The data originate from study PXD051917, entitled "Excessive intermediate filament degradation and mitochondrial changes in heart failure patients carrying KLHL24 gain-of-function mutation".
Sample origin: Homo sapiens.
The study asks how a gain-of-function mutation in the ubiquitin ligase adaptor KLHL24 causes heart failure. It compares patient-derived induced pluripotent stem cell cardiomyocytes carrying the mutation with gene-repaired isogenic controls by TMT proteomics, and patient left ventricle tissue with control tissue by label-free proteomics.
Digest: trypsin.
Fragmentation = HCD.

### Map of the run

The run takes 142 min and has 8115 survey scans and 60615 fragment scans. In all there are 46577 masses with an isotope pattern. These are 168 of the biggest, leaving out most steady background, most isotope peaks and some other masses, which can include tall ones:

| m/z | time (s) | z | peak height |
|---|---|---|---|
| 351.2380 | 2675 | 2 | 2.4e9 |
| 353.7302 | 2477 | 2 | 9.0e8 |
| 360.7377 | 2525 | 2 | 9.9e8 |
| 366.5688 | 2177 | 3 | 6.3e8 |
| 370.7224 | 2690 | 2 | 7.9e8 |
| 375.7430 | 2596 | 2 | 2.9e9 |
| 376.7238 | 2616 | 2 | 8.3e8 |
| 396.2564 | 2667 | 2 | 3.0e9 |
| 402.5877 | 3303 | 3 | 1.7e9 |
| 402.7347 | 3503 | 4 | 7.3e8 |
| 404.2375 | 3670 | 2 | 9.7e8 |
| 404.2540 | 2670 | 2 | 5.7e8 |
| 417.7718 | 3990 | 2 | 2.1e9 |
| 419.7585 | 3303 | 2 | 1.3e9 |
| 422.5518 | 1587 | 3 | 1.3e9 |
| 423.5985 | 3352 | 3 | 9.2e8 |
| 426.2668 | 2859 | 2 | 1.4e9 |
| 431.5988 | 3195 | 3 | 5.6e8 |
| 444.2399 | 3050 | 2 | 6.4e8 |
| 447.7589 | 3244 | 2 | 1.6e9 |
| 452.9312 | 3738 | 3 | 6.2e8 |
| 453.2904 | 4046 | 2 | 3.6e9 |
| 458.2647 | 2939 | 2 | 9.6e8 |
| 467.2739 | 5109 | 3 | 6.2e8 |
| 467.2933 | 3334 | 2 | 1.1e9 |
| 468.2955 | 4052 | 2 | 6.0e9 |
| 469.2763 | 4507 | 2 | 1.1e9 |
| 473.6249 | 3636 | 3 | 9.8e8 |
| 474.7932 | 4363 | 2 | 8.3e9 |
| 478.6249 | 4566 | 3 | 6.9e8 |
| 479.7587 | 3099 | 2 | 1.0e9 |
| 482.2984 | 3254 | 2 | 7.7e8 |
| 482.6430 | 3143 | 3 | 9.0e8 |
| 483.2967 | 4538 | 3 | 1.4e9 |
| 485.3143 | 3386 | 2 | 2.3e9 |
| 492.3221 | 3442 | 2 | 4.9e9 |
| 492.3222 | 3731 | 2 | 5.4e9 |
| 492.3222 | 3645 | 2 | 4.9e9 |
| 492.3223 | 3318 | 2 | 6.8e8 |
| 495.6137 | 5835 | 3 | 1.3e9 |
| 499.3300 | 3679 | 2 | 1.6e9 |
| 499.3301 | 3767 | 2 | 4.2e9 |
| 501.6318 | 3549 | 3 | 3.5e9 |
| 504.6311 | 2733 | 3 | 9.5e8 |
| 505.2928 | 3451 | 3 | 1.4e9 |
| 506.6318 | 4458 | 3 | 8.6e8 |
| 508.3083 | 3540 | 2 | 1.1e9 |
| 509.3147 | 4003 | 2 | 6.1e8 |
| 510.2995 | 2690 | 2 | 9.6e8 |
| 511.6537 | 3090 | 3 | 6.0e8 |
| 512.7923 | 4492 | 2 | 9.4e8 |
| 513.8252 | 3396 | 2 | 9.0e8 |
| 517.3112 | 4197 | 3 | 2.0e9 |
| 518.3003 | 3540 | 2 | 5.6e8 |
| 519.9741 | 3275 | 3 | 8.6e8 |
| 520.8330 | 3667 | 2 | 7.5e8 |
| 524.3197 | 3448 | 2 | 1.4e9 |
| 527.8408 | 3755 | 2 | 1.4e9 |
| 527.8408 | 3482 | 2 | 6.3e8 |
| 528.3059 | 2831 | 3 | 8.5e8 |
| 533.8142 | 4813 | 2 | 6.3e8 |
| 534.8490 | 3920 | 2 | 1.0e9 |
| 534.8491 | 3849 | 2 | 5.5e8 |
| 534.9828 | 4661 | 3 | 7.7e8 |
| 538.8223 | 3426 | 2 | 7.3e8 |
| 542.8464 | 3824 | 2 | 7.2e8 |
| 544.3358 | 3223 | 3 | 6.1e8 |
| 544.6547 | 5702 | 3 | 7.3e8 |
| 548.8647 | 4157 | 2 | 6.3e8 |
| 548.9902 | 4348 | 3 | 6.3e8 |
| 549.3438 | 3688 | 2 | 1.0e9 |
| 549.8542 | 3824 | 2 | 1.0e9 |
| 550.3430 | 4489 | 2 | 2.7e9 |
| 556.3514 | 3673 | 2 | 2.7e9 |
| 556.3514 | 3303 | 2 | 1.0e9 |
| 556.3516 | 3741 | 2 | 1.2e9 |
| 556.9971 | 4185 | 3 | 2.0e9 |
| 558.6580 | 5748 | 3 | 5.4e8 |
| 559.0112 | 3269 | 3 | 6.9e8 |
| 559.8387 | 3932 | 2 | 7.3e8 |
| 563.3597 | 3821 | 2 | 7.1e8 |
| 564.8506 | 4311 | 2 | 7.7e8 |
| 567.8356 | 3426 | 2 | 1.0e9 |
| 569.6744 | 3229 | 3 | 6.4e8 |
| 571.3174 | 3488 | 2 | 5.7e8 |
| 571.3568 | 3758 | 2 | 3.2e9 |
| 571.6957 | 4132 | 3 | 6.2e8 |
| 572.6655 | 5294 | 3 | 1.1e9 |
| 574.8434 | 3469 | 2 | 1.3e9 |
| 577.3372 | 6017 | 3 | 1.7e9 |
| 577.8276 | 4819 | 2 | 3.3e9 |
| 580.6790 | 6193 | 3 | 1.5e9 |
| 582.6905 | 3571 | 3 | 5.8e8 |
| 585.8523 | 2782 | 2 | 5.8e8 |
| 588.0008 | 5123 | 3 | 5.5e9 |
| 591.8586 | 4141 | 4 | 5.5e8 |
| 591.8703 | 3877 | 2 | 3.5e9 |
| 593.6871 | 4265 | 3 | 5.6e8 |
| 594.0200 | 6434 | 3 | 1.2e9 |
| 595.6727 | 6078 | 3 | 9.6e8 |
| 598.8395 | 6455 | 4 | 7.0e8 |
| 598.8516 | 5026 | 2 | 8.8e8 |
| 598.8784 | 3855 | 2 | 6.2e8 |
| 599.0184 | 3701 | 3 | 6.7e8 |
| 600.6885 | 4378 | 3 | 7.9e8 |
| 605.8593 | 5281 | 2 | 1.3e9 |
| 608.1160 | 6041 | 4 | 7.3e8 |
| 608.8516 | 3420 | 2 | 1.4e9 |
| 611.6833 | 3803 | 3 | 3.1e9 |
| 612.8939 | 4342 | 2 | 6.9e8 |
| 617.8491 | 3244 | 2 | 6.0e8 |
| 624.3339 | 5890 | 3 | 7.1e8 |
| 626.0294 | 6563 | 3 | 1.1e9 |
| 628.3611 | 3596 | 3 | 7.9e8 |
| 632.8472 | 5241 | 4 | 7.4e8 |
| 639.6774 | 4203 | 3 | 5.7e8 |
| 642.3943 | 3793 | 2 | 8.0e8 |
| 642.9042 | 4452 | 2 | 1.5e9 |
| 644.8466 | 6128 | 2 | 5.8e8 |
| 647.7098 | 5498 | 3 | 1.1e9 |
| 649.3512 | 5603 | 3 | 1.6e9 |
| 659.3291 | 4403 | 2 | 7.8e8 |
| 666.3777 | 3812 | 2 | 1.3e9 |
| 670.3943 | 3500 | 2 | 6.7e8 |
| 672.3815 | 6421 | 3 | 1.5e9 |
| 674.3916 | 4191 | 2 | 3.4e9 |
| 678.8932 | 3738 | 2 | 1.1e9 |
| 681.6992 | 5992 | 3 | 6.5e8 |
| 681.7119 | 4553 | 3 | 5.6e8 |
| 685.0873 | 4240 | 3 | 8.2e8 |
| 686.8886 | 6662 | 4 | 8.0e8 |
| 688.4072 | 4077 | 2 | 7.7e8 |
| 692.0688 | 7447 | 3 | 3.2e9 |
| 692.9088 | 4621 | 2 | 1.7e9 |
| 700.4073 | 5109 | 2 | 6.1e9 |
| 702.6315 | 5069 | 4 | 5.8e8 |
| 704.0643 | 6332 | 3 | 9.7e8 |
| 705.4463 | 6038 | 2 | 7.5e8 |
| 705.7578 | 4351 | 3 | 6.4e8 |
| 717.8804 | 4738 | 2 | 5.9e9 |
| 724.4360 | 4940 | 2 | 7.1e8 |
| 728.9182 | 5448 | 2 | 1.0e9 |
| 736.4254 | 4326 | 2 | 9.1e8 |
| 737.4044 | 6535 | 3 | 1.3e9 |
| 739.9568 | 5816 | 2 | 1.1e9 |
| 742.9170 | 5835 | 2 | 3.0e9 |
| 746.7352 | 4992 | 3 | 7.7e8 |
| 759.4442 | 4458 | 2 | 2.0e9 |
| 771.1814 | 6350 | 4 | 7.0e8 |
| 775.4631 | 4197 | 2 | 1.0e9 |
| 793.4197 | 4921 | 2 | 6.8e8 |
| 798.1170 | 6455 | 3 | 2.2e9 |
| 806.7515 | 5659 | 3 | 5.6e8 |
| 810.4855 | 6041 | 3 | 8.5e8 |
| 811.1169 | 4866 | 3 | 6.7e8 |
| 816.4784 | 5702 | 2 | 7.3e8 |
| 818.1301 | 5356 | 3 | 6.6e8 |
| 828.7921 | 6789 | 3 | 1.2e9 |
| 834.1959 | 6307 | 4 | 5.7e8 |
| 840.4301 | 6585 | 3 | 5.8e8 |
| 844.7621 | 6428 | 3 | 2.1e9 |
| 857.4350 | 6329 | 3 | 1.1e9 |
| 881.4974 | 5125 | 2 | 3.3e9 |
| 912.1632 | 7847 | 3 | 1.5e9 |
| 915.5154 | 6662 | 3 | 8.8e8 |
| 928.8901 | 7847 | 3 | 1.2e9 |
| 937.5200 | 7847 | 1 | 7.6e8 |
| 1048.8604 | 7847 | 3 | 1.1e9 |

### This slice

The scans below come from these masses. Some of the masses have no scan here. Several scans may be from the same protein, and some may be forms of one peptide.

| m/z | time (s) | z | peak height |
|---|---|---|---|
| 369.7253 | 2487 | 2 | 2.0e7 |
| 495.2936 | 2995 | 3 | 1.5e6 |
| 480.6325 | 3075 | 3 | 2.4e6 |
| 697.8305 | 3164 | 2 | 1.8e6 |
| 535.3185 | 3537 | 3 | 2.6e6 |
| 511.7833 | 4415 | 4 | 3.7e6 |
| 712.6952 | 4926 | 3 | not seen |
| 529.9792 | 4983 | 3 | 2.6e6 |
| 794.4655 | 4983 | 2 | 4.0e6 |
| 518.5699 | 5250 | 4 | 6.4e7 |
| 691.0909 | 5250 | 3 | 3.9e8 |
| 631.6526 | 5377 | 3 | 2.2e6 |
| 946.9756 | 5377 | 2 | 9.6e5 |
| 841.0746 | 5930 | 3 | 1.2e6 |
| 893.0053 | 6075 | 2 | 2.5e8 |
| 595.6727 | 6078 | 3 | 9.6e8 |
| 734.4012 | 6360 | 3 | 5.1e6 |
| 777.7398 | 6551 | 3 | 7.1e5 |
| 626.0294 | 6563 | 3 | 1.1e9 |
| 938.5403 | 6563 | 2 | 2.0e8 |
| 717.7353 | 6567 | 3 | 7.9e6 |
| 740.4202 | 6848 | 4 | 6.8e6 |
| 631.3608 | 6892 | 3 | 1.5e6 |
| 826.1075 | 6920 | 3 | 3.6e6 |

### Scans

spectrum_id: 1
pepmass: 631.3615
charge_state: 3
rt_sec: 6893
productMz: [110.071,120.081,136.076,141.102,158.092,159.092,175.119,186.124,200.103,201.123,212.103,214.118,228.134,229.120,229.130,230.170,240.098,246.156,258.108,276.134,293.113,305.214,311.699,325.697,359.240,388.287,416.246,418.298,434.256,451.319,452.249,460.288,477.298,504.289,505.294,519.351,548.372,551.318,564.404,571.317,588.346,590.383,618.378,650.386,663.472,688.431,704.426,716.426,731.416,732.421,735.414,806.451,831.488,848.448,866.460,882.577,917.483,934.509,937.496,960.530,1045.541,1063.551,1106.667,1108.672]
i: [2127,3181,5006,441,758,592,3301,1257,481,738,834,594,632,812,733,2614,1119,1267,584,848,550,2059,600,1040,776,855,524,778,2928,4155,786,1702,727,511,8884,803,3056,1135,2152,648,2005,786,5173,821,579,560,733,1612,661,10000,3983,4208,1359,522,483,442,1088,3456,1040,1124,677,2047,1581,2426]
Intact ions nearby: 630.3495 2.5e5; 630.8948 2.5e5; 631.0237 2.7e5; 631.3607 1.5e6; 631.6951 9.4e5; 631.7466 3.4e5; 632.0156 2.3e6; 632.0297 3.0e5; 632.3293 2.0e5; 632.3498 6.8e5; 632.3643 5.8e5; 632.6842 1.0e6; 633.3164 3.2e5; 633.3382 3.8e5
Labelled peaks: y(1) +K[TMTpro] = 451.319, y(2) +I = 564.404, y(3) +V = 663.472, b(1) +[TMTpro]-M[Oxidation] = 452.249, b(2) +V = 551.318, b(3) +V = 650.386, b(5) +ES = 866.460, b(6) +A = 937.496, y(6)-NH3 2+ = 505.294, b(5)-H2O = 848.448, Y immonium = 136.076, intact tag = 305.214
Best candidate: [TMTpro]-M[Oxidation]VVESAYEVIK[TMTpro] [confident, 99%]
Protein: L-lactate dehydrogenase B chain (LDHB, P07195)
Likely interfering peptide: [TMTpro]-EAINVEQAFQTIAR (3+), giving y(1) = 175.119, y(2) = 246.156, y(3) = 359.240, y(4) = 460.288, y(5) = 588.346, b(3) = 618.378, b(4) = 732.421, y(6) = 735.414, y(7) = 806.451, b(5) = 831.488, y(8) = 934.509, b(6) = 960.530, y(9) = 1063.551

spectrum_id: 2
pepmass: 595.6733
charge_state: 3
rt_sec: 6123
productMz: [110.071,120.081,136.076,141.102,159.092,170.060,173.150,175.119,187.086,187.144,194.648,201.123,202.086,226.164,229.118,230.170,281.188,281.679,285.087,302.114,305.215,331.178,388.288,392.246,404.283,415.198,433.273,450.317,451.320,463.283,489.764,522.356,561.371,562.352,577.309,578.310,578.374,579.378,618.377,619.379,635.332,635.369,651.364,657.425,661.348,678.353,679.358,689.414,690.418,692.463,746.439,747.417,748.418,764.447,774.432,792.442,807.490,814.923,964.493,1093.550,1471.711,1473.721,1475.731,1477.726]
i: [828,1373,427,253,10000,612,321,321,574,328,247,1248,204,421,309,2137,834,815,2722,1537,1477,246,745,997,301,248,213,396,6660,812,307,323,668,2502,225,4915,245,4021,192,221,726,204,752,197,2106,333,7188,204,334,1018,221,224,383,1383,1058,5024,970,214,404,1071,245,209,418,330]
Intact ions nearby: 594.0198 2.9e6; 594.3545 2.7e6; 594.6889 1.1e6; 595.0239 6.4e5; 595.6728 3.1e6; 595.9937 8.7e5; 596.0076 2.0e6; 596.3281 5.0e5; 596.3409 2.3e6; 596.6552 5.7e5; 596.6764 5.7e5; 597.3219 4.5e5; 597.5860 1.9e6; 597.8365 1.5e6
Labelled peaks: y(1) +K[TMTpro] = 451.320, y(1) 2+ = 226.164, y(2) +Q = 579.378, y(3) +I = 692.463, y(4) +D = 807.490, b(1) +[TMTpro]-S = 392.246, b(2) +A = 463.283, b(3) +D = 578.310, b(4) +T = 679.358, b(5) +L = 792.442, b(7) +WD = 1093.550, y(2)-H2O = 561.371, y(2)-NH3 = 562.352, y(2)-NH3 2+ = 281.679, b(4)-H2O = 661.348, b(5)-H2O = 774.432, a(4) = 651.364, a(5) = 764.447, int(DI-CO) = 201.123, int(DI) = 229.118, int(WD) = 302.114, int(LWD) = 415.198, W immonium = 159.092, intact tag = 305.215
Best candidate: [TMTpro]-SADTLWDIQK[TMTpro] [confident, 99%]
Protein: L-lactate dehydrogenase B chain (LDHB, P07195)

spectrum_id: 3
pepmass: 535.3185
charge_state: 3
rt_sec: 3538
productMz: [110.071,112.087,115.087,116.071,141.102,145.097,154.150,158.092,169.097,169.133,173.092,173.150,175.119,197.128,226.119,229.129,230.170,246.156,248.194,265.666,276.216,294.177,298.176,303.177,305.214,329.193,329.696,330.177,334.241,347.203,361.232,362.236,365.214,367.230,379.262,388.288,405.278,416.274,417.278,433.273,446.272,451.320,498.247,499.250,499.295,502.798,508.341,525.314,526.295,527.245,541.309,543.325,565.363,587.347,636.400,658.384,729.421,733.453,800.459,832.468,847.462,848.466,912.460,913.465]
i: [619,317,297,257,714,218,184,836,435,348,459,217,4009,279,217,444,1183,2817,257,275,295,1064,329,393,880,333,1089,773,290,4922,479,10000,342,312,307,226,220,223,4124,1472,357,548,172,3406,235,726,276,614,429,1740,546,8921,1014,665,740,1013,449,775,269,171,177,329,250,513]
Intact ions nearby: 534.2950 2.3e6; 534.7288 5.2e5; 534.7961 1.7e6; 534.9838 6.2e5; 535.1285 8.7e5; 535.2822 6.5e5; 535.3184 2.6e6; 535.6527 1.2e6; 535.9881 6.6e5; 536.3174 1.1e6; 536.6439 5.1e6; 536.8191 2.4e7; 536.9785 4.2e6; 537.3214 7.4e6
Labelled peaks: y(1) +K[TMTpro] = 451.320, y(2) +G = 508.341, y(3) +G = 565.363, y(4) +A = 636.400, y(5) +P = 733.453, y(5) 2+ = 367.230, b(1) +[TMTpro]-Q = 433.273, b(3) +PG = 587.347, b(4) +A = 658.384, b(5) +A = 729.421, b(6) +A = 800.459, a(1) = 405.278, intact tag = 305.214
Best candidate: [TMTpro]-QPGAAAAPAGGK[TMTpro] [fairly confident, 90%]
Protein: SWI/SNF-related matrix-associated actin-dependent regulator of chromatin subfamily E member 1-related (HMG20B, Q9P0W2)

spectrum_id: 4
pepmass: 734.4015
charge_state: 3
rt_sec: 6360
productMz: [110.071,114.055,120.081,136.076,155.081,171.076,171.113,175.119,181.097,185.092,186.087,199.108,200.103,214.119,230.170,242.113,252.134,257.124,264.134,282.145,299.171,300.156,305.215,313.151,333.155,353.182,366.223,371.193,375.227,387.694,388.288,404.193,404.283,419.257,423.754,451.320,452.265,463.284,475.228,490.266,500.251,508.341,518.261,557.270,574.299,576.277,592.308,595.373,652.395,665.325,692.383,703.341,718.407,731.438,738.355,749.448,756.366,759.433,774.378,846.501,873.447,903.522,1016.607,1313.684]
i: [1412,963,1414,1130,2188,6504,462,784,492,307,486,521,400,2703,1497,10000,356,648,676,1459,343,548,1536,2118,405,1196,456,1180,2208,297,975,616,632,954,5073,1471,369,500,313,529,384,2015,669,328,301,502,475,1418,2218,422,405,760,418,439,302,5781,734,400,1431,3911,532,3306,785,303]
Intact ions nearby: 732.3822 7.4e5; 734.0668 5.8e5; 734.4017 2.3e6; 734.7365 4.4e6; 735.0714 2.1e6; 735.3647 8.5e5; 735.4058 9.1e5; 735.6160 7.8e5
Labelled peaks: y(1) +K[TMTpro] = 451.320, y(2) +G = 508.341, y(3) +S = 595.373, y(4) +G = 652.395, y(5) +P = 749.448, y(5) 2+ = 375.227, y(6) +P = 846.501, y(6) 2+ = 423.754, y(7) +G = 903.522, y(7) 2+ = 452.265, y(8) +I = 1016.607, b(1) +[Acetyl]-A = 114.055, b(2) +G = 171.076, b(3) +A = 242.113, b(4) +A = 313.151, y(5)-H2O = 731.438, y(5)-H2O 2+ = 366.223, b(8)-H2O = 665.325, a(3) = 214.119, int(GP) = 155.081, int(AV) = 171.113, int(PT-H2O) = 181.097, int(GQ) = 186.087, int(PT) = 199.108, int(QA) = 200.103, int(GPP) = 252.134, int(GQA) = 257.124, int(PTT-H2O) = 282.145, int(QAV) = 299.171, int(PTT) = 300.156, int(FGQ) = 333.155, int(APTT) = 371.193, int(AFGQ) = 404.193, int(PTTAF) = 518.261, F immonium = 120.081, intact tag = 305.215
Best candidate: [Acetyl]-AGAAPTTAFGQAVIGPPGSGK[TMTpro] [confident, 99%]
Protein: GPN-loop GTPase 2 (GPN2, Q9H9Y4)

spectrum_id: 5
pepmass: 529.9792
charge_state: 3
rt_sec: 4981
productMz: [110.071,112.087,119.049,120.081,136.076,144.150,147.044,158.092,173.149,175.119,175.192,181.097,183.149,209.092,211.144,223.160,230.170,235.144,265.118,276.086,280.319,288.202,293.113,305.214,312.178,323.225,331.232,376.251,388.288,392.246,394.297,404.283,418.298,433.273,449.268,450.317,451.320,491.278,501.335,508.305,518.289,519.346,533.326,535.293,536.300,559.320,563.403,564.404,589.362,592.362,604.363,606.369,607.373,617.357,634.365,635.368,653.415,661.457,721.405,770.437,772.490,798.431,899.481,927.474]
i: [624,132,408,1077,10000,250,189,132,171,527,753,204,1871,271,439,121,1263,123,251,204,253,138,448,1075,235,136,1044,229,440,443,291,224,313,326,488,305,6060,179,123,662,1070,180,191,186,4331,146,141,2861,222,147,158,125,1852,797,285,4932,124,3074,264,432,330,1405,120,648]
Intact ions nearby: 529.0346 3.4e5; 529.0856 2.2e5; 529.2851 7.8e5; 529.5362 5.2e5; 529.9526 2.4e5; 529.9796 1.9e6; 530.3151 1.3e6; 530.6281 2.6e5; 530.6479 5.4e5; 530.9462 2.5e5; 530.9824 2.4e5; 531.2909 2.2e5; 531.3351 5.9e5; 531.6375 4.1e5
Labelled peaks: y(1) +K[TMTpro] = 451.320, y(2) +L = 564.404, y(3) +P = 661.457, y(3) 2+ = 331.232, b(1) +[TMTpro]-S = 392.246, b(2) +G = 449.268, b(3) +S = 536.300, b(4) +V = 635.368, b(5) +Y = 798.431, b(6) +E = 927.474, y(4)-H2O = 772.490, b(3)-H2O = 518.289, b(4)-H2O = 617.357, a(3) = 508.305, a(4) = 607.373, a(5) = 770.437, a(6) = 899.481, int(PL-CO) = 183.149, int(PL) = 211.144, int(YE-CO) = 265.118, int(YE) = 293.113, Y immonium = 136.076, intact tag = 305.214
Best candidate: [TMTpro]-SGSVYEPLK[TMTpro] [confident, 99%]
Protein: Phosphorylase b kinase regulatory subunit beta (PHKB, Q93100)

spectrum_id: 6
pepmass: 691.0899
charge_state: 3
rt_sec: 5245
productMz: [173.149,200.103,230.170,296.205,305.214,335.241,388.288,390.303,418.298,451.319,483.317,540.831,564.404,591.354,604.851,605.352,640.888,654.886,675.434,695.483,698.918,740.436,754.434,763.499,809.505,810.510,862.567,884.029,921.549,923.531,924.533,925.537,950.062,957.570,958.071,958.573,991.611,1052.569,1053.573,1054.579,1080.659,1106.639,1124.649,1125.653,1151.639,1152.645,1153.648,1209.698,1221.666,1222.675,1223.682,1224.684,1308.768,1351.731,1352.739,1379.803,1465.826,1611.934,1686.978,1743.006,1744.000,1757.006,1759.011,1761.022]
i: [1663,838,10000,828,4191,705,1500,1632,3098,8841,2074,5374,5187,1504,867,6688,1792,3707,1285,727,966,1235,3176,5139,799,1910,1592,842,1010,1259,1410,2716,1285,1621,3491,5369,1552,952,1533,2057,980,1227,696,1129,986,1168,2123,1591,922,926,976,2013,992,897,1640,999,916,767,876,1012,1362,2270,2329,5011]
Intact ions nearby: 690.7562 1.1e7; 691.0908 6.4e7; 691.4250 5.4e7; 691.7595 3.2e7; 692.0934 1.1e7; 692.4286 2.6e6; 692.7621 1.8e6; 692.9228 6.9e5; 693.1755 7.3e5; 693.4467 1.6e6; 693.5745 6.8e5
Labelled peaks: y(1) +K[TMTpro] = 451.319, y(2) +L = 564.404, y(4) +AQ = 763.499, y(5) +V = 862.567, y(6) +E = 991.611, y(7) +D = 1106.639, y(8) +D = 1221.666, b(1) +[TMTpro]-L = 418.298, b(3) 2+ +K[TMTpro]D = 483.317, b(4) +D = 1080.659, b(4) 2+ = 540.831, b(5) +E = 1209.698, b(5) 2+ = 605.352, b(6) +V = 1308.768, b(6) 2+ = 654.886, b(7) +A = 1379.803, b(8) 2+ +Q = 754.434, y(3)-NH3 = 675.434, a(1) = 390.303, int(AQ) = 200.103, intact tag = 305.214, y(8) iso1 = 1222.675, y(8) iso2 = 1223.682
Best candidate: [TMTpro]-LK[TMTpro]DDEVAQLK[TMTpro] [confident, 99%]
Protein: L-lactate dehydrogenase B chain (LDHB, P07195)

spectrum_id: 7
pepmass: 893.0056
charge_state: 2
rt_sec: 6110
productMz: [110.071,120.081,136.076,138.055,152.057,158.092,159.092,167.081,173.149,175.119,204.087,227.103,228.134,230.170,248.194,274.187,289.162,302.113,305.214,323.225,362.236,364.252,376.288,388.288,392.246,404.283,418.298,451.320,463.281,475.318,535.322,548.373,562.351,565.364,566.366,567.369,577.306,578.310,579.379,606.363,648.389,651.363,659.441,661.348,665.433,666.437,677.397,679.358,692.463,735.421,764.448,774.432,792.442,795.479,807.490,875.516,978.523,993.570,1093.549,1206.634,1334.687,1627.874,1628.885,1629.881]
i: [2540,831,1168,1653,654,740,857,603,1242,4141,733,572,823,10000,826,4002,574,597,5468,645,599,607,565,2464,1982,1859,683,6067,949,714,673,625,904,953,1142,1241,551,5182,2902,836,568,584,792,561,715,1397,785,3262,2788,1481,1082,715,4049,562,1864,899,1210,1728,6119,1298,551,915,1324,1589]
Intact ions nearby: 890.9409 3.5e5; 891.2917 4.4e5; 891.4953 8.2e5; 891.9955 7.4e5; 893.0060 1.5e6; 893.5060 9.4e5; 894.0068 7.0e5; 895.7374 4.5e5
Same neutral mass as scan 2, at another charge and at about the same time. Recurring here: that scan's b(3), b(4), b(5), b(7), y(1), y(2), y(3) and y(4).
Labelled peaks: y(1) +K[TMTpro] = 451.320, y(2) +Q = 579.379, y(3) +I = 692.463, y(4) +D = 807.490, y(5) +W = 993.570, b(1) +[TMTpro]-S = 392.246, b(2) +A = 463.281, b(3) +D = 578.310, b(4) +T = 679.358, b(5) +L = 792.442, b(6) +W = 978.523, b(7) +D = 1093.549, b(8) +I = 1206.634, b(9) +Q = 1334.687, y(2)-NH3 = 562.351, b(4)-H2O = 661.348, b(5)-H2O = 774.432, a(1) = 364.252, a(4) = 651.363, a(5) = 764.448, int(WD) = 302.113, W immonium = 159.092, intact tag = 305.214
Best candidate: [TMTpro]-SADTLWDIQK[TMTpro] [confident, 99%]
Protein: L-lactate dehydrogenase B chain (LDHB, P07195)

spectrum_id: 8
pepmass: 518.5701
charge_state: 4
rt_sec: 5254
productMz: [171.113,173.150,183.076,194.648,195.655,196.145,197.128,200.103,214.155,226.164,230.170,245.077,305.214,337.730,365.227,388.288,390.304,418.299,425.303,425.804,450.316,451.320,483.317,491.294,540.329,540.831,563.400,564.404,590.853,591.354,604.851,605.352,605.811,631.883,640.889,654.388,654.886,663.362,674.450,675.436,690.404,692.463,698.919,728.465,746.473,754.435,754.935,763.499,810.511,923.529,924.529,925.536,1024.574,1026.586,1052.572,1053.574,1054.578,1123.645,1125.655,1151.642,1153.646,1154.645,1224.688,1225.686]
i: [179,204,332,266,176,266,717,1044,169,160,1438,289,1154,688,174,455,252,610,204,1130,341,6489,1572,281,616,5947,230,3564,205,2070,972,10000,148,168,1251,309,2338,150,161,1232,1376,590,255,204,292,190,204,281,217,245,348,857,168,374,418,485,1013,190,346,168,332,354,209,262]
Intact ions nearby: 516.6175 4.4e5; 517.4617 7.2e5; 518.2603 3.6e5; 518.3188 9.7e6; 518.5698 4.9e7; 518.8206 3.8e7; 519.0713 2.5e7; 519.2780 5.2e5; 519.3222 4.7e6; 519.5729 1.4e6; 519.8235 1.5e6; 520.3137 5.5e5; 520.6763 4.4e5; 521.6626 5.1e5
The same neutral mass as scan 6, in a different charge state and at about the same time. The peaks in common include scan 6's b(3) 2+, b(4) 2+, b(5) 2+, b(6) 2+, b(8) 2+, y(1), y(2) and y(4).
Labelled peaks: y(1) +K[TMTpro] = 451.320, y(1) 2+ = 226.164, y(2) +L = 564.404, y(3) +Q = 692.463, y(4) +A = 763.499, b(1) +[TMTpro]-L = 418.299, b(2) 2+ +K[TMTpro] = 425.804, b(3) 2+ +D = 483.317, b(4) 2+ +D = 540.831, b(5) 2+ +E = 605.352, b(6) 2+ +V = 654.886, b(7) 2+ +A = 690.404, b(8) 2+ +Q = 754.435, y(3)-H2O = 674.450, y(3)-NH3 = 675.436, y(4)-NH3 = 746.473, a(1) = 390.304, int(VA) = 171.113, int(AQ) = 200.103, int(DE) = 245.077, int(K[TMTpro]DD) = 663.362, intact tag = 305.214, b(8) 2+ iso1 = 754.935
Best candidate: [TMTpro]-LK[TMTpro]DDEVAQLK[TMTpro] [confident, 99%]
Protein: L-lactate dehydrogenase B chain (LDHB, P07195)

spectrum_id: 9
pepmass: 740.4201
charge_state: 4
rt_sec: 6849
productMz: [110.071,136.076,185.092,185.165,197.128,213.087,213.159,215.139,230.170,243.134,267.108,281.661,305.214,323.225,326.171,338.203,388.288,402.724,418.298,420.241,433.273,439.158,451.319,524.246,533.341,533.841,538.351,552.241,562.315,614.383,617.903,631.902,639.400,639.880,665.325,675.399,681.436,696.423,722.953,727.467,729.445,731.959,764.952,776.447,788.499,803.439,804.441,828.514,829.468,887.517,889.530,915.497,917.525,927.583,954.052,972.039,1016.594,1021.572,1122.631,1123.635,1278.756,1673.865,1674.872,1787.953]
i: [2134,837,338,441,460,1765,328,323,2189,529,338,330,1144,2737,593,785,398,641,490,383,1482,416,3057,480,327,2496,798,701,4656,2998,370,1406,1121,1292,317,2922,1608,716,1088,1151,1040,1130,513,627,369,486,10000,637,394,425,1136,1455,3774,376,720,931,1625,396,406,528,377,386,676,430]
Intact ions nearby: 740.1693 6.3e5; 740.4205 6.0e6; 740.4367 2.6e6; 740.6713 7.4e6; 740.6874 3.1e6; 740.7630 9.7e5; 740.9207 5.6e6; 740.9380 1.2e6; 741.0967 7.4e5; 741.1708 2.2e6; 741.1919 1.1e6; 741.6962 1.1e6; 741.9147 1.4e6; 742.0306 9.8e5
Labelled peaks: y(1) +K[TMTpro] = 451.319, b(1) +[TMTpro]-Q = 433.273, b(2) +E = 562.315, b(3) +L = 675.399, intact tag = 305.214
Best candidate: [TMTpro]-QELIK[TMTpro]QWENTIEQMQK[TMTpro] [leaning, 70%]; other [doubtful, 30%]
Protein: Coiled-coil domain-containing protein 39 (CCDC39, Q9UFE4), if the peptide is right

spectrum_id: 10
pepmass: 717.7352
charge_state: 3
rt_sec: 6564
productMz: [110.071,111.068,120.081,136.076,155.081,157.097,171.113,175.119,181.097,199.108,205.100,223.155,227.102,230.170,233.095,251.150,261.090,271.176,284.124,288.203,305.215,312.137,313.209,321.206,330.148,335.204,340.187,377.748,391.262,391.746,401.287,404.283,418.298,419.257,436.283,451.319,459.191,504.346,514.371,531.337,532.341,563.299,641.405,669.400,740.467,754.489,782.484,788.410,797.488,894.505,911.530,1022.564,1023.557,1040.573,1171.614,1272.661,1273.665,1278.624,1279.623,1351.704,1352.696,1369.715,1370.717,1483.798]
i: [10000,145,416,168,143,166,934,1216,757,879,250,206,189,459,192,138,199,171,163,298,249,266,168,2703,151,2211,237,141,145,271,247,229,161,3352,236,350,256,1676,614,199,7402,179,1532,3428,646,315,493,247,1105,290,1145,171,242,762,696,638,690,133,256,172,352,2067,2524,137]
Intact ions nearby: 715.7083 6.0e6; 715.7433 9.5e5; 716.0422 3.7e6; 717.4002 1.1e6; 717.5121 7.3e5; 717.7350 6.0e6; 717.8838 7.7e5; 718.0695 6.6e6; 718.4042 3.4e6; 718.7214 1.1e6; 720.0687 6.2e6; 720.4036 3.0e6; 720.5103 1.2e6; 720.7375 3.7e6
Labelled peaks: y(1) +R = 175.119, y(2) +L = 288.203, y(3) +I = 401.287, y(4) +L = 514.371, y(6) +PE = 740.467, y(7) +G = 797.488, y(8) +N = 911.530, y(9) +E = 1040.573, y(10) +M = 1171.614, y(11) +T = 1272.661, y(12) +P = 1369.715, b(1) +[TMTpro]-N = 419.257, b(2) +L = 532.341, b(3) +H = 669.400, b(3) 2+ = 335.204, b(4) +I = 782.484, b(4) 2+ = 391.746, y(2)-NH3 = 271.176, y(5)-H2O 2+ = 313.209, y(8)-NH3 = 894.505, y(9)-H2O = 1022.564, y(12)-H2O = 1351.704, y(12)-NH3 = 1352.696, a(1) = 391.262, a(2) = 504.346, a(3) = 641.405, a(4) = 754.489, int(GP) = 155.081, int(PT-CO) = 171.113, int(PT-H2O) = 181.097, int(PT) = 199.108, int(TM-CO) = 205.100, int(LH-CO) = 223.155, int(PE) = 227.102, int(TM) = 233.095, int(LH) = 251.150, int(ME) = 261.090, int(GPE) = 284.124, int(PTM-H2O) = 312.137, int(PTM) = 330.148, int(PEL) = 340.187, int(PTME) = 459.191, H immonium = 110.071, intact tag = 305.215, y(11) iso1 = 1273.665, y(12) iso1 = 1370.717
Best candidate: [TMTpro]-NLHIPTMENGPELILR [confident, 99%]
Protein: Branched-chain-amino-acid aminotransferase, mitochondrial (BCAT2, O15382)

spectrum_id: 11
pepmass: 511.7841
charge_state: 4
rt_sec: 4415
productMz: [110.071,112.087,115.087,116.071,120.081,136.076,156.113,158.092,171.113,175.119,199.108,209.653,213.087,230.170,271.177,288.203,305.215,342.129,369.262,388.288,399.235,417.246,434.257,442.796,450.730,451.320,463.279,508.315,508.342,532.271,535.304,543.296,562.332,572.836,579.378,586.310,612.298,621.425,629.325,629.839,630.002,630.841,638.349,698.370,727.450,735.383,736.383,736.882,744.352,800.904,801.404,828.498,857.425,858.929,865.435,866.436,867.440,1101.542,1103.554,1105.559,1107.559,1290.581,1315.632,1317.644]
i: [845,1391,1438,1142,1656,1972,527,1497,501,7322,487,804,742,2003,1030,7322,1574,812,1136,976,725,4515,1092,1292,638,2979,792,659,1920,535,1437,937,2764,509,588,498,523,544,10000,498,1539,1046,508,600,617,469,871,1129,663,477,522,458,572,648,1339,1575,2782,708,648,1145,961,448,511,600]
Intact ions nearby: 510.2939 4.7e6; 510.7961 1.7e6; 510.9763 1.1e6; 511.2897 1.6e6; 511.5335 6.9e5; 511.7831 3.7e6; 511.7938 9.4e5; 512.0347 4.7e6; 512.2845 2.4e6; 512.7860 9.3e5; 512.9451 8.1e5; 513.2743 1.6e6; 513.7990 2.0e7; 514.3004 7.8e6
Labelled peaks: y(1) +R = 175.119, y(2) +L = 288.203, y(3) +E = 417.246, y(4) +D = 532.271, y(5) +P = 629.325, y(6) +D = 744.352, y(7) 2+ +R = 450.730, b(1) 2+ +[TMTpro]-K[TMTpro] = 369.262, b(2) 2+ +F = 442.796, b(3) 2+ +M = 508.315, b(4) 2+ +E = 572.836, b(5) 3+ +R = 434.257, b(8) 3+ +DPD = 543.296, b(9) 3+ +E = 586.310, y(1)-NH3 = 158.092, y(2)-NH3 = 271.177, y(3)-H2O = 399.235, y(5)-NH3 = 612.298, y(10)-NH3 = 1290.581, int(DP) = 213.087, int(PDE) = 342.129, R-NH3 immonium = 112.087, F immonium = 120.081, intact tag = 305.215
Best candidate: [TMTpro]-K[TMTpro]FMERDPDELR [confident, 99%]
Protein: Ubiquitin carboxyl-terminal hydrolase isozyme L3 (UCHL3, P15374)

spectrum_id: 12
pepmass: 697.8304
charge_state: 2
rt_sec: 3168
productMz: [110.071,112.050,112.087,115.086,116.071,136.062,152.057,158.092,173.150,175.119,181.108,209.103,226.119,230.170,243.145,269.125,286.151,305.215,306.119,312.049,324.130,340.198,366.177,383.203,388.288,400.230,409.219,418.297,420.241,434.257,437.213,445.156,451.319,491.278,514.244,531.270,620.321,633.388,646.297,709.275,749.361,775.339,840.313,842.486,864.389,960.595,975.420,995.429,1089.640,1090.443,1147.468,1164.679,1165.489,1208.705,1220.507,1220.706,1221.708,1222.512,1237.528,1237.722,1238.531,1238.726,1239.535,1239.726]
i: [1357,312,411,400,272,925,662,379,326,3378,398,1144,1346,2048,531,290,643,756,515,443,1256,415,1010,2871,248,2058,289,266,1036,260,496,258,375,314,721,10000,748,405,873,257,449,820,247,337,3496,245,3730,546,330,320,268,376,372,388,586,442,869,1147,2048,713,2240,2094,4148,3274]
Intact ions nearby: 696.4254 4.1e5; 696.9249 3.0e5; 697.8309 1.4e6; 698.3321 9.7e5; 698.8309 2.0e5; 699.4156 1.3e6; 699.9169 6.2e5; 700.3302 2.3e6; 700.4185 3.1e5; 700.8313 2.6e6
Labelled peaks: y(1) +R = 175.119, y(3) +PQ = 400.230, y(4) +M = 531.270, y(5) +D = 646.297, y(6) +E = 775.339, y(8) +AE = 975.420, b(1) +[TMTpro]-D = 420.241, b(2) +A = 491.278, b(3) +E = 620.321, b(4) +E = 749.361, b(5) +D = 864.389, b(6) +M = 995.429, y(1)-NH3 = 158.092, y(2)-NH3 = 286.151, y(3)-NH3 = 383.203, y(4)-NH3 = 514.244, int(PQ) = 226.119, int(AEED) = 445.156, R-NH3 immonium = 112.087, intact tag = 305.215
Best candidate: [TMTpro]-DAEEDMPQR [confident, 99%]
Protein: Mediator of DNA damage checkpoint protein 1 (MDC1, Q14676)

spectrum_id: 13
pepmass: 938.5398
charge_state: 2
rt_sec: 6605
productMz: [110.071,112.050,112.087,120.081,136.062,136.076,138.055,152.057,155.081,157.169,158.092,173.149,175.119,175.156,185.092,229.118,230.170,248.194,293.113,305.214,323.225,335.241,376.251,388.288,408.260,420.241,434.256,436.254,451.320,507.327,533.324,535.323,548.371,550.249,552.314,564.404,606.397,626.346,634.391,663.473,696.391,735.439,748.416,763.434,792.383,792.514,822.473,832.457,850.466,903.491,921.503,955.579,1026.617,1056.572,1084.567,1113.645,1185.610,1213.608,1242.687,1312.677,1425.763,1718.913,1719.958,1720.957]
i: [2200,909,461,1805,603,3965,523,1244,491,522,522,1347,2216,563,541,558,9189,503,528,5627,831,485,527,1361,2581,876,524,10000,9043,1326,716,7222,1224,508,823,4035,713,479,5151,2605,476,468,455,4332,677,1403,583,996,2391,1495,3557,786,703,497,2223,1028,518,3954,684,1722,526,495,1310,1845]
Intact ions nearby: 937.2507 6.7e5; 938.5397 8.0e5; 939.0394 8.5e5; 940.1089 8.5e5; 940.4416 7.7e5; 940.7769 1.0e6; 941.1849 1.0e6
Against scan 1, the neutral mass is about 16.00 Da lighter. The peaks in common include that scan's y(1), y(2) and y(3). Moved by the same mass: scan 1's b(1) to 436.254, b(2) to 535.323, b(3) to 634.391, b(5) to 850.466, b(6) to 921.503.
Labelled peaks: y(1) +K[TMTpro] = 451.320, y(2) +I = 564.404, y(3) +V = 663.473, y(4) +E = 792.514, y(5) +Y = 955.579, y(6) +A = 1026.617, y(7) +S = 1113.645, y(8) +E = 1242.687, b(1) +[TMTpro]-M = 436.254, b(2) +V = 535.323, b(3) +V = 634.391, b(4) +E = 763.434, b(5) +S = 850.466, b(6) +A = 921.503, b(7) +Y = 1084.567, b(8) +E = 1213.608, b(9) +V = 1312.677, b(10) +I = 1425.763, b(5)-H2O = 832.457, b(6)-H2O = 903.491, a(1) = 408.260, a(2) = 507.327, a(3) = 606.397, a(4) = 735.439, a(5) = 822.473, a(7) = 1056.572, a(8) = 1185.610, int(VE) = 229.118, int(YE) = 293.113, Y immonium = 136.076, intact tag = 305.214
Best candidate: [TMTpro]-MVVESAYEVIK[TMTpro] [confident, 99%]
Protein: L-lactate dehydrogenase B chain (LDHB, P07195)

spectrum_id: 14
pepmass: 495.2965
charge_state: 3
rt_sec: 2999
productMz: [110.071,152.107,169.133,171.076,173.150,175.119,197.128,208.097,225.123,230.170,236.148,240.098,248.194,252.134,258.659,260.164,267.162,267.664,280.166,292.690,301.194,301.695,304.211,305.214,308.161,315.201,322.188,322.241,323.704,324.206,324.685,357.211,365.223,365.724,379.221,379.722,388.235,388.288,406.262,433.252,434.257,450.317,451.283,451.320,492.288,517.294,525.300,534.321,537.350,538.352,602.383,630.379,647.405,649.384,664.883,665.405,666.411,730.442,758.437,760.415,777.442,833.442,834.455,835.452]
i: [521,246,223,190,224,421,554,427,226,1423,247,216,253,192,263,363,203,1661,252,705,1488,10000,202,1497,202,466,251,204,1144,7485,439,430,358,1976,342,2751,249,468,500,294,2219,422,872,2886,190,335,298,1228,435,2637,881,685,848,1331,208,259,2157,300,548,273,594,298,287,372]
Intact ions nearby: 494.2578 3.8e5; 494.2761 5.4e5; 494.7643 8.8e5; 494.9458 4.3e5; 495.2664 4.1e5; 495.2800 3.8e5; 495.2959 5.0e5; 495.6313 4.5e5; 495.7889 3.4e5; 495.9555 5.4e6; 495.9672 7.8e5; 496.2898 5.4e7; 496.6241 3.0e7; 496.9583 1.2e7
Labelled peaks: no ion series assigned
Best candidate: no peptide assigned

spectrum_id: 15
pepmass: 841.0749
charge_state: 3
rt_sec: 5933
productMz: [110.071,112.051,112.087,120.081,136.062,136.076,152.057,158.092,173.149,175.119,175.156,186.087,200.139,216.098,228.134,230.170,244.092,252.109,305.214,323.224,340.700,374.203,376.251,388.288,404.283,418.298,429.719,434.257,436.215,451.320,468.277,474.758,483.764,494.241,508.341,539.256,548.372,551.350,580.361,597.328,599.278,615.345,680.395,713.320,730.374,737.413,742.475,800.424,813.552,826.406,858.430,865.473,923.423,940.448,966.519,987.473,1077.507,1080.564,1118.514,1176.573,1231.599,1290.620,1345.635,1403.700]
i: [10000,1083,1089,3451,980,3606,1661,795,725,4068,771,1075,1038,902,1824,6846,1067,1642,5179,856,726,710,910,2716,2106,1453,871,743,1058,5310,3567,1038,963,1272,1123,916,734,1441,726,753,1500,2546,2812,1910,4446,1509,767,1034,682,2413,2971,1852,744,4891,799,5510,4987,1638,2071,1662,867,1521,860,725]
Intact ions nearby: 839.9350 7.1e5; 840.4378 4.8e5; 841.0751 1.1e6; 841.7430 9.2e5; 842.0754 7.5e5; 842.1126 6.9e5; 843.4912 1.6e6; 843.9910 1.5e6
Labelled peaks: y(1) +R = 175.119, y(4) +SSS = 436.215, y(5) +Y = 599.278, y(6) +N = 713.320, y(7) +L = 826.406, y(8) +N = 940.448, y(9) +H = 1077.507, y(9) 2+ = 539.256, y(10) +V = 1176.573, y(11) +N = 1290.620, y(12) +L = 1403.700, b(1) +[TMTpro]-Y = 468.277, b(2) +F = 615.345, b(3) +D = 730.374, b(4) +Q = 858.430, b(5) +E = 987.473, b(6) +M = 1118.514, b(7) +L = 1231.599, b(8) +N = 1345.635, y(1)-NH3 = 158.092, y(8)-NH3 = 923.423, int(LN-CO) = 200.139, int(DQ-CO) = 216.098, int(LN) = 228.134, int(DQ) = 244.092, int(HN) = 252.109, H immonium = 110.071, R-NH3 immonium = 112.087, F immonium = 120.081, Y immonium = 136.076, intact tag = 305.214
Best candidate: [TMTpro]-YFDQEMLNVHNLNYSSSR [confident, 99%]
Protein: Dolichyl pyrophosphate Glc1Man9GlcNAc2 alpha-1,3-glucosyltransferase (ALG8, Q9BVK2)

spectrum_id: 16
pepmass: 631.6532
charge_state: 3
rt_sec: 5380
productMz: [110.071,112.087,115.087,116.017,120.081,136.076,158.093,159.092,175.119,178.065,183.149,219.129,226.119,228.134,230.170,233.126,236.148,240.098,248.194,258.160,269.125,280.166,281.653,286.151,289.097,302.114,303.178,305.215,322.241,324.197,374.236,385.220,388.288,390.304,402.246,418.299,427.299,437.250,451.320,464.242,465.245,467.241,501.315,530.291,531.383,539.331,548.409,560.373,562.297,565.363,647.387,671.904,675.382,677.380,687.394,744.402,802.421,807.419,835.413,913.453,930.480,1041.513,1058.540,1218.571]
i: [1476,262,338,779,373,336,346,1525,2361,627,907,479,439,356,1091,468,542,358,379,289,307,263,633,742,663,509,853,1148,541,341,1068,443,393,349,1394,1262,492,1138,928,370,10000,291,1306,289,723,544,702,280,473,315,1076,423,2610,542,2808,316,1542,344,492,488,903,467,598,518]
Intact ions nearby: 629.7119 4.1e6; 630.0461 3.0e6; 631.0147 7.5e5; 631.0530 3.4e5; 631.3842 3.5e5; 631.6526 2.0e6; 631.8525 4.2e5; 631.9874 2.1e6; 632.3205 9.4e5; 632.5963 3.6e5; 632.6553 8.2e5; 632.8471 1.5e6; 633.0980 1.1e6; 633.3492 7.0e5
Labelled peaks: y(1) +R = 175.119, y(2) +Q = 303.178, y(3) +V = 402.246, y(4) +V = 501.315, y(5) +W = 687.394, y(6) +D = 802.421, y(7) +Q = 930.480, y(8) +Q = 1058.540, y(9) +C[Carbamidomethyl] = 1218.571, b(1) +[TMTpro]-C[Carbamidomethyl] = 465.245, b(2) +P = 562.297, b(3) +L = 675.382, b(4) +C[Carbamidomethyl] = 835.413, y(1)-NH3 = 158.093, y(2)-NH3 = 286.151, y(3)-NH3 = 385.220, y(7)-NH3 = 913.453, y(8)-NH3 = 1041.513, a(1) = 437.250, a(3) = 647.387, a(4) = 807.419, int(VQ) = 228.134, int(C[Carbamidomethyl]Q) = 289.097, int(DW) = 302.114, R-NH3 immonium = 112.087, W immonium = 159.092, intact tag = 305.215
Best candidate: [TMTpro]-C[Carbamidomethyl]PLC[Carbamidomethyl]QQDWVVQR [confident, 99%]
Protein: RING-box protein 2 (RNF7, Q9UBF6)

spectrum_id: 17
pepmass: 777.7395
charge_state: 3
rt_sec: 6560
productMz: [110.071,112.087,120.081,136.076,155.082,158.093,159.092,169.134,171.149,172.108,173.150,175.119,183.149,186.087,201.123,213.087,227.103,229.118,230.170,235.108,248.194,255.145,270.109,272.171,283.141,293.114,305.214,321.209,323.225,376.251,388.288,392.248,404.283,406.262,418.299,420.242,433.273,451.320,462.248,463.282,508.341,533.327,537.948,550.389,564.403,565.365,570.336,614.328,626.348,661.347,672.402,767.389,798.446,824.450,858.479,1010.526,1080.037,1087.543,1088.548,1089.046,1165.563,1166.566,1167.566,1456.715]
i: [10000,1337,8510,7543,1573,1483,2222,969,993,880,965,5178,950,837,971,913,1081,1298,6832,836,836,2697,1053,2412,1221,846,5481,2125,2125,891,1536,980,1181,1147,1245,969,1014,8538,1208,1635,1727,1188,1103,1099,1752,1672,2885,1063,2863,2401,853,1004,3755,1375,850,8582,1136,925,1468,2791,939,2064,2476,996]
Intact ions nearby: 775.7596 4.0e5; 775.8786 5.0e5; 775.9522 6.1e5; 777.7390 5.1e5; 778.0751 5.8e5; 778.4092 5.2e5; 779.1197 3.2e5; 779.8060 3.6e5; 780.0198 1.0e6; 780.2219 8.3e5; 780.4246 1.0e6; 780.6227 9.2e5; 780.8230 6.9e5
Labelled peaks: y(1) +R = 175.119, y(2) +P = 272.171, y(5) +GQL = 570.336, y(7) +VE = 798.446, y(9) +PD = 1010.526, y(13) = 1456.715, b(1) +[TMTpro]-L = 418.299, b(2) +D = 533.327, b(8) 2+ = 661.347, b(10) 2+ +PD = 767.389, y(1)-NH3 = 158.093, y(2)-NH3 = 255.145, b(3)-NH3 = 672.402, b(4)-NH3 = 858.479, R-NH3 immonium = 112.087, F immonium = 120.081, W immonium = 159.092, intact tag = 305.214
Best candidate: [TMTpro]-LDRWPFSDPDVEGQLPR [confident, 99%]
Protein: Centrosomal protein of 68 kDa (CEP68, Q76N32)

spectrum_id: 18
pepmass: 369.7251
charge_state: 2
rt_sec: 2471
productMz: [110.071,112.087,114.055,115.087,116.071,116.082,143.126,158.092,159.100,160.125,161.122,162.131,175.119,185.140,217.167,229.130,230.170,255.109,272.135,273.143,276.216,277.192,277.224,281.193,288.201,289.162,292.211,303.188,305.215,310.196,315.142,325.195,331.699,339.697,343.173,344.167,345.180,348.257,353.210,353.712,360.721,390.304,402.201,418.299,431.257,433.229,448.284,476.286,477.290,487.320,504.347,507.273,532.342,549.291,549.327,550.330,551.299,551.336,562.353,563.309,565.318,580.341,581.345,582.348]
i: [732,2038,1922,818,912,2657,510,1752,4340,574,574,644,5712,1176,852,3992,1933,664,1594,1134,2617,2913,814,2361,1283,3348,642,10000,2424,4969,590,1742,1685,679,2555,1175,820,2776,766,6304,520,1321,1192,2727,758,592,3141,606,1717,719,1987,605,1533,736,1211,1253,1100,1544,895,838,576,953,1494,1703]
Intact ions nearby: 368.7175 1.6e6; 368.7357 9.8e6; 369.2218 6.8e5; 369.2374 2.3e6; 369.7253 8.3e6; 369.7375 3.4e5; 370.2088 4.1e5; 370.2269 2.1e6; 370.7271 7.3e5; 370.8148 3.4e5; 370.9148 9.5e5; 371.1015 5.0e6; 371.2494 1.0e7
Labelled peaks: no ion series assigned
Best candidate: no confident match

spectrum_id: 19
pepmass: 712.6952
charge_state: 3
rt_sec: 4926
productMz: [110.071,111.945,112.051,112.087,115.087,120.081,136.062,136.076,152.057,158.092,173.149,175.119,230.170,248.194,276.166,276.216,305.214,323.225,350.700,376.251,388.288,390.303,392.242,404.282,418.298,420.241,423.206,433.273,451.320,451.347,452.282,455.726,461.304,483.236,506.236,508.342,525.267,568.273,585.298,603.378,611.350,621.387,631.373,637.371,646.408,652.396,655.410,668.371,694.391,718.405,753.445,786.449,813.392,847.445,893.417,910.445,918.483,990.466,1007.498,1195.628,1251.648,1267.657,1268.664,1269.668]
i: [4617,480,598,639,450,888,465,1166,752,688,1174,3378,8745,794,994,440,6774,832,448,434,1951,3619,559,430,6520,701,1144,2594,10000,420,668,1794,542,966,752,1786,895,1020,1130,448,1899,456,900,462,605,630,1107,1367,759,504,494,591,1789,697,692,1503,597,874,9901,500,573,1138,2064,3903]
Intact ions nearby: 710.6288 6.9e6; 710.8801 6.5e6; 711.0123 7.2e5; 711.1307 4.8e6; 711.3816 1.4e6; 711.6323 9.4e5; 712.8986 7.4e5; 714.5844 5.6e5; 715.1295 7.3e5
Labelled peaks: y(1) +K[TMTpro] = 451.320, y(2) +G = 508.342, y(3) +F = 655.410, y(4) +M = 786.449, b(1) +[TMTpro]-Q = 433.273, b(3) +PT = 631.373, b(4) +S = 718.405, b(5) +E = 847.445, b(6) +A = 918.483, a(3) = 603.378, F immonium = 120.081, intact tag = 305.214
Best candidate: [TMTpro]-QPTSEANC[Carbamidomethyl]SAMFGK[TMTpro] [confident, 99%]
Protein: Sister chromatid cohesion protein PDS5 homolog A (PDS5A, Q29RF7)

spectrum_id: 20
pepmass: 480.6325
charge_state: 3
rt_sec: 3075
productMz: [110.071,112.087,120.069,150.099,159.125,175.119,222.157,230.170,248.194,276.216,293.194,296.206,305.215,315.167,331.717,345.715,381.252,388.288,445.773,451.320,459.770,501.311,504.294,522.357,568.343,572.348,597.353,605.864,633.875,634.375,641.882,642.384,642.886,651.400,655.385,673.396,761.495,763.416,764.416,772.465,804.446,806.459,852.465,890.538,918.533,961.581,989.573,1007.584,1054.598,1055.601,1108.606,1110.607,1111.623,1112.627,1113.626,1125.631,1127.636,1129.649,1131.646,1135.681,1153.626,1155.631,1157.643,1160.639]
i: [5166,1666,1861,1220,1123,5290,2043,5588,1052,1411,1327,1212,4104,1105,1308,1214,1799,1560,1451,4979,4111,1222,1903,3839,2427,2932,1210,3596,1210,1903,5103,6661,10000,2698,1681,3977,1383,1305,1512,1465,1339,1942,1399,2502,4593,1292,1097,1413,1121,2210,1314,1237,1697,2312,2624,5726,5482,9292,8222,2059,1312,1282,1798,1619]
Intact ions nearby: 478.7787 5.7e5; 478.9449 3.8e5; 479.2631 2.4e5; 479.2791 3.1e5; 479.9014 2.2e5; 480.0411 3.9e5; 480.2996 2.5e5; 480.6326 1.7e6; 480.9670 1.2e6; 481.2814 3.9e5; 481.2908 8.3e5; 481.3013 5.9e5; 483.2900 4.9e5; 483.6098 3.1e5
Labelled peaks: y(1) +K[TMTpro] = 451.320, y(2) +A = 522.357, y(3) +E = 651.400, b(4) 2+ = 345.715, b(6) +VE = 918.533, b(6) 2+ = 459.770, b(7) +A = 989.573, y(3)-NH3 = 634.375, b(2)-NH3 = 501.311, b(3)-NH3 = 572.348, b(4)-NH3 = 673.396, b(5)-NH3 = 772.465, a(6) = 890.538, a(7) = 961.581, R-NH3 immonium = 112.087, intact tag = 305.215
Best candidate: [TMTpro]-RGATVEAK[TMTpro] [confident, 98%]
Protein: Mediator of DNA damage checkpoint protein 1 (MDC1, Q14676)

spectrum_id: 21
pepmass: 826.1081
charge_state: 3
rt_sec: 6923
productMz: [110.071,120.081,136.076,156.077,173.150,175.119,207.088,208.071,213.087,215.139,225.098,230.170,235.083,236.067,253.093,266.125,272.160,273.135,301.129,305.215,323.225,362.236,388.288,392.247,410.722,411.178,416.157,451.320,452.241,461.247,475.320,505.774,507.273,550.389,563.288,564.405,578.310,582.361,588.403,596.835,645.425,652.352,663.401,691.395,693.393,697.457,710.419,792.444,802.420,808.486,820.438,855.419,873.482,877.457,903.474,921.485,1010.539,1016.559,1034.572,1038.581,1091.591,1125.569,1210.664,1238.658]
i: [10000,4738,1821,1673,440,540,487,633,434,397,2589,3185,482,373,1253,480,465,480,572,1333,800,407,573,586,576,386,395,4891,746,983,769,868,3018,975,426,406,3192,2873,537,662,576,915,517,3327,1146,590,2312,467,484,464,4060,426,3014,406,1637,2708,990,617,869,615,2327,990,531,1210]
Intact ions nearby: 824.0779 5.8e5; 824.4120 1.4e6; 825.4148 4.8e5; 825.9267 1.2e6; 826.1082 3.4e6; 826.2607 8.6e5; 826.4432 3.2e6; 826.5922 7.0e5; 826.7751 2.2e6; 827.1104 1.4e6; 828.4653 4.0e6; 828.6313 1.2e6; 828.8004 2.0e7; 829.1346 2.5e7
Labelled peaks: no ion series assigned
Best candidate: no confident match

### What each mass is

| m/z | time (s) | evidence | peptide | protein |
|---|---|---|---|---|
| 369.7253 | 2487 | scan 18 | unknown | - |
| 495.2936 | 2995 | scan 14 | unknown | - |
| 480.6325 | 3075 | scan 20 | [TMTpro]-RGATVEAK[TMTpro] | MDC1 |
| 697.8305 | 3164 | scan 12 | [TMTpro]-DAEEDMPQR | MDC1 |
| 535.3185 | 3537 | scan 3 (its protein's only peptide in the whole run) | [TMTpro]-QPGAAAAPAGGK[TMTpro] | HMG20B (rests on one peptide) |
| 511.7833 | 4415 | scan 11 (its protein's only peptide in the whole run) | [TMTpro]-K[TMTpro]FMERDPDELR | UCHL3 (rests on one peptide) |
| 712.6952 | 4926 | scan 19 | [TMTpro]-QPTSEANC[Carbamidomethyl]SAMFGK[TMTpro] | PDS5A |
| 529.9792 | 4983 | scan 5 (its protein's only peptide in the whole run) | [TMTpro]-SGSVYEPLK[TMTpro] | PHKB (rests on one peptide) |
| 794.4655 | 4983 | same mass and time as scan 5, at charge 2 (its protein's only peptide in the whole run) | [TMTpro]-SGSVYEPLK[TMTpro] | PHKB (rests on one peptide) |
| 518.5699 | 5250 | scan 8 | [TMTpro]-LK[TMTpro]DDEVAQLK[TMTpro] | LDHB |
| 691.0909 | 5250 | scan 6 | [TMTpro]-LK[TMTpro]DDEVAQLK[TMTpro] | LDHB |
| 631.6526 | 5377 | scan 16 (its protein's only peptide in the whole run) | [TMTpro]-C[Carbamidomethyl]PLC[Carbamidomethyl]QQDWVVQR | RNF7 (rests on one peptide) |
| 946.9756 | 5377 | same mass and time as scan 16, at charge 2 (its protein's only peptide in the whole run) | [TMTpro]-C[Carbamidomethyl]PLC[Carbamidomethyl]QQDWVVQR | RNF7 (rests on one peptide) |
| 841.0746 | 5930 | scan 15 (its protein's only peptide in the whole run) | [TMTpro]-YFDQEMLNVHNLNYSSSR | ALG8 (rests on one peptide) |
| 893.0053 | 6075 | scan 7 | [TMTpro]-SADTLWDIQK[TMTpro] | LDHB |
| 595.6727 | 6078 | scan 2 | [TMTpro]-SADTLWDIQK[TMTpro] | LDHB |
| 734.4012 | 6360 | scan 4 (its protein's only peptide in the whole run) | [Acetyl]-AGAAPTTAFGQAVIGPPGSGK[TMTpro] | GPN2 (rests on one peptide) |
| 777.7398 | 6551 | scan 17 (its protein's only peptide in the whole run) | [TMTpro]-LDRWPFSDPDVEGQLPR | CEP68 (rests on one peptide) |
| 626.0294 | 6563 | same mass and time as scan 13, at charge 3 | [TMTpro]-MVVESAYEVIK[TMTpro] | LDHB |
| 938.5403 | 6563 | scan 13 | [TMTpro]-MVVESAYEVIK[TMTpro] | LDHB |
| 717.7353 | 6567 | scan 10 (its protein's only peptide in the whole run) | [TMTpro]-NLHIPTMENGPELILR | BCAT2 (rests on one peptide) |
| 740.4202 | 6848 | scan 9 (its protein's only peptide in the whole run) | [TMTpro]-QELIK[TMTpro]QWENTIEQMQK[TMTpro] (uncertain) | CCDC39, if the peptide is right (rests on one peptide) |
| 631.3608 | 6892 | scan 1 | [TMTpro]-M[Oxidation]VVESAYEVIK[TMTpro] | LDHB |
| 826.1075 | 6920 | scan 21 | unknown | - |

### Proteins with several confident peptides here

- Scans 1, 2, 6, 7, 8 and 13: 3 peptides of L-lactate dehydrogenase B chain (LDHB, P07195). These scans cover residues 234-244, 309-318 and 320-329 of its 334 residues.
- Scans 12 and 20: 2 peptides of Mediator of DNA damage checkpoint protein 1 (MDC1, Q14676). These scans cover residues 239-246 and 430-438 of its 2089 residues.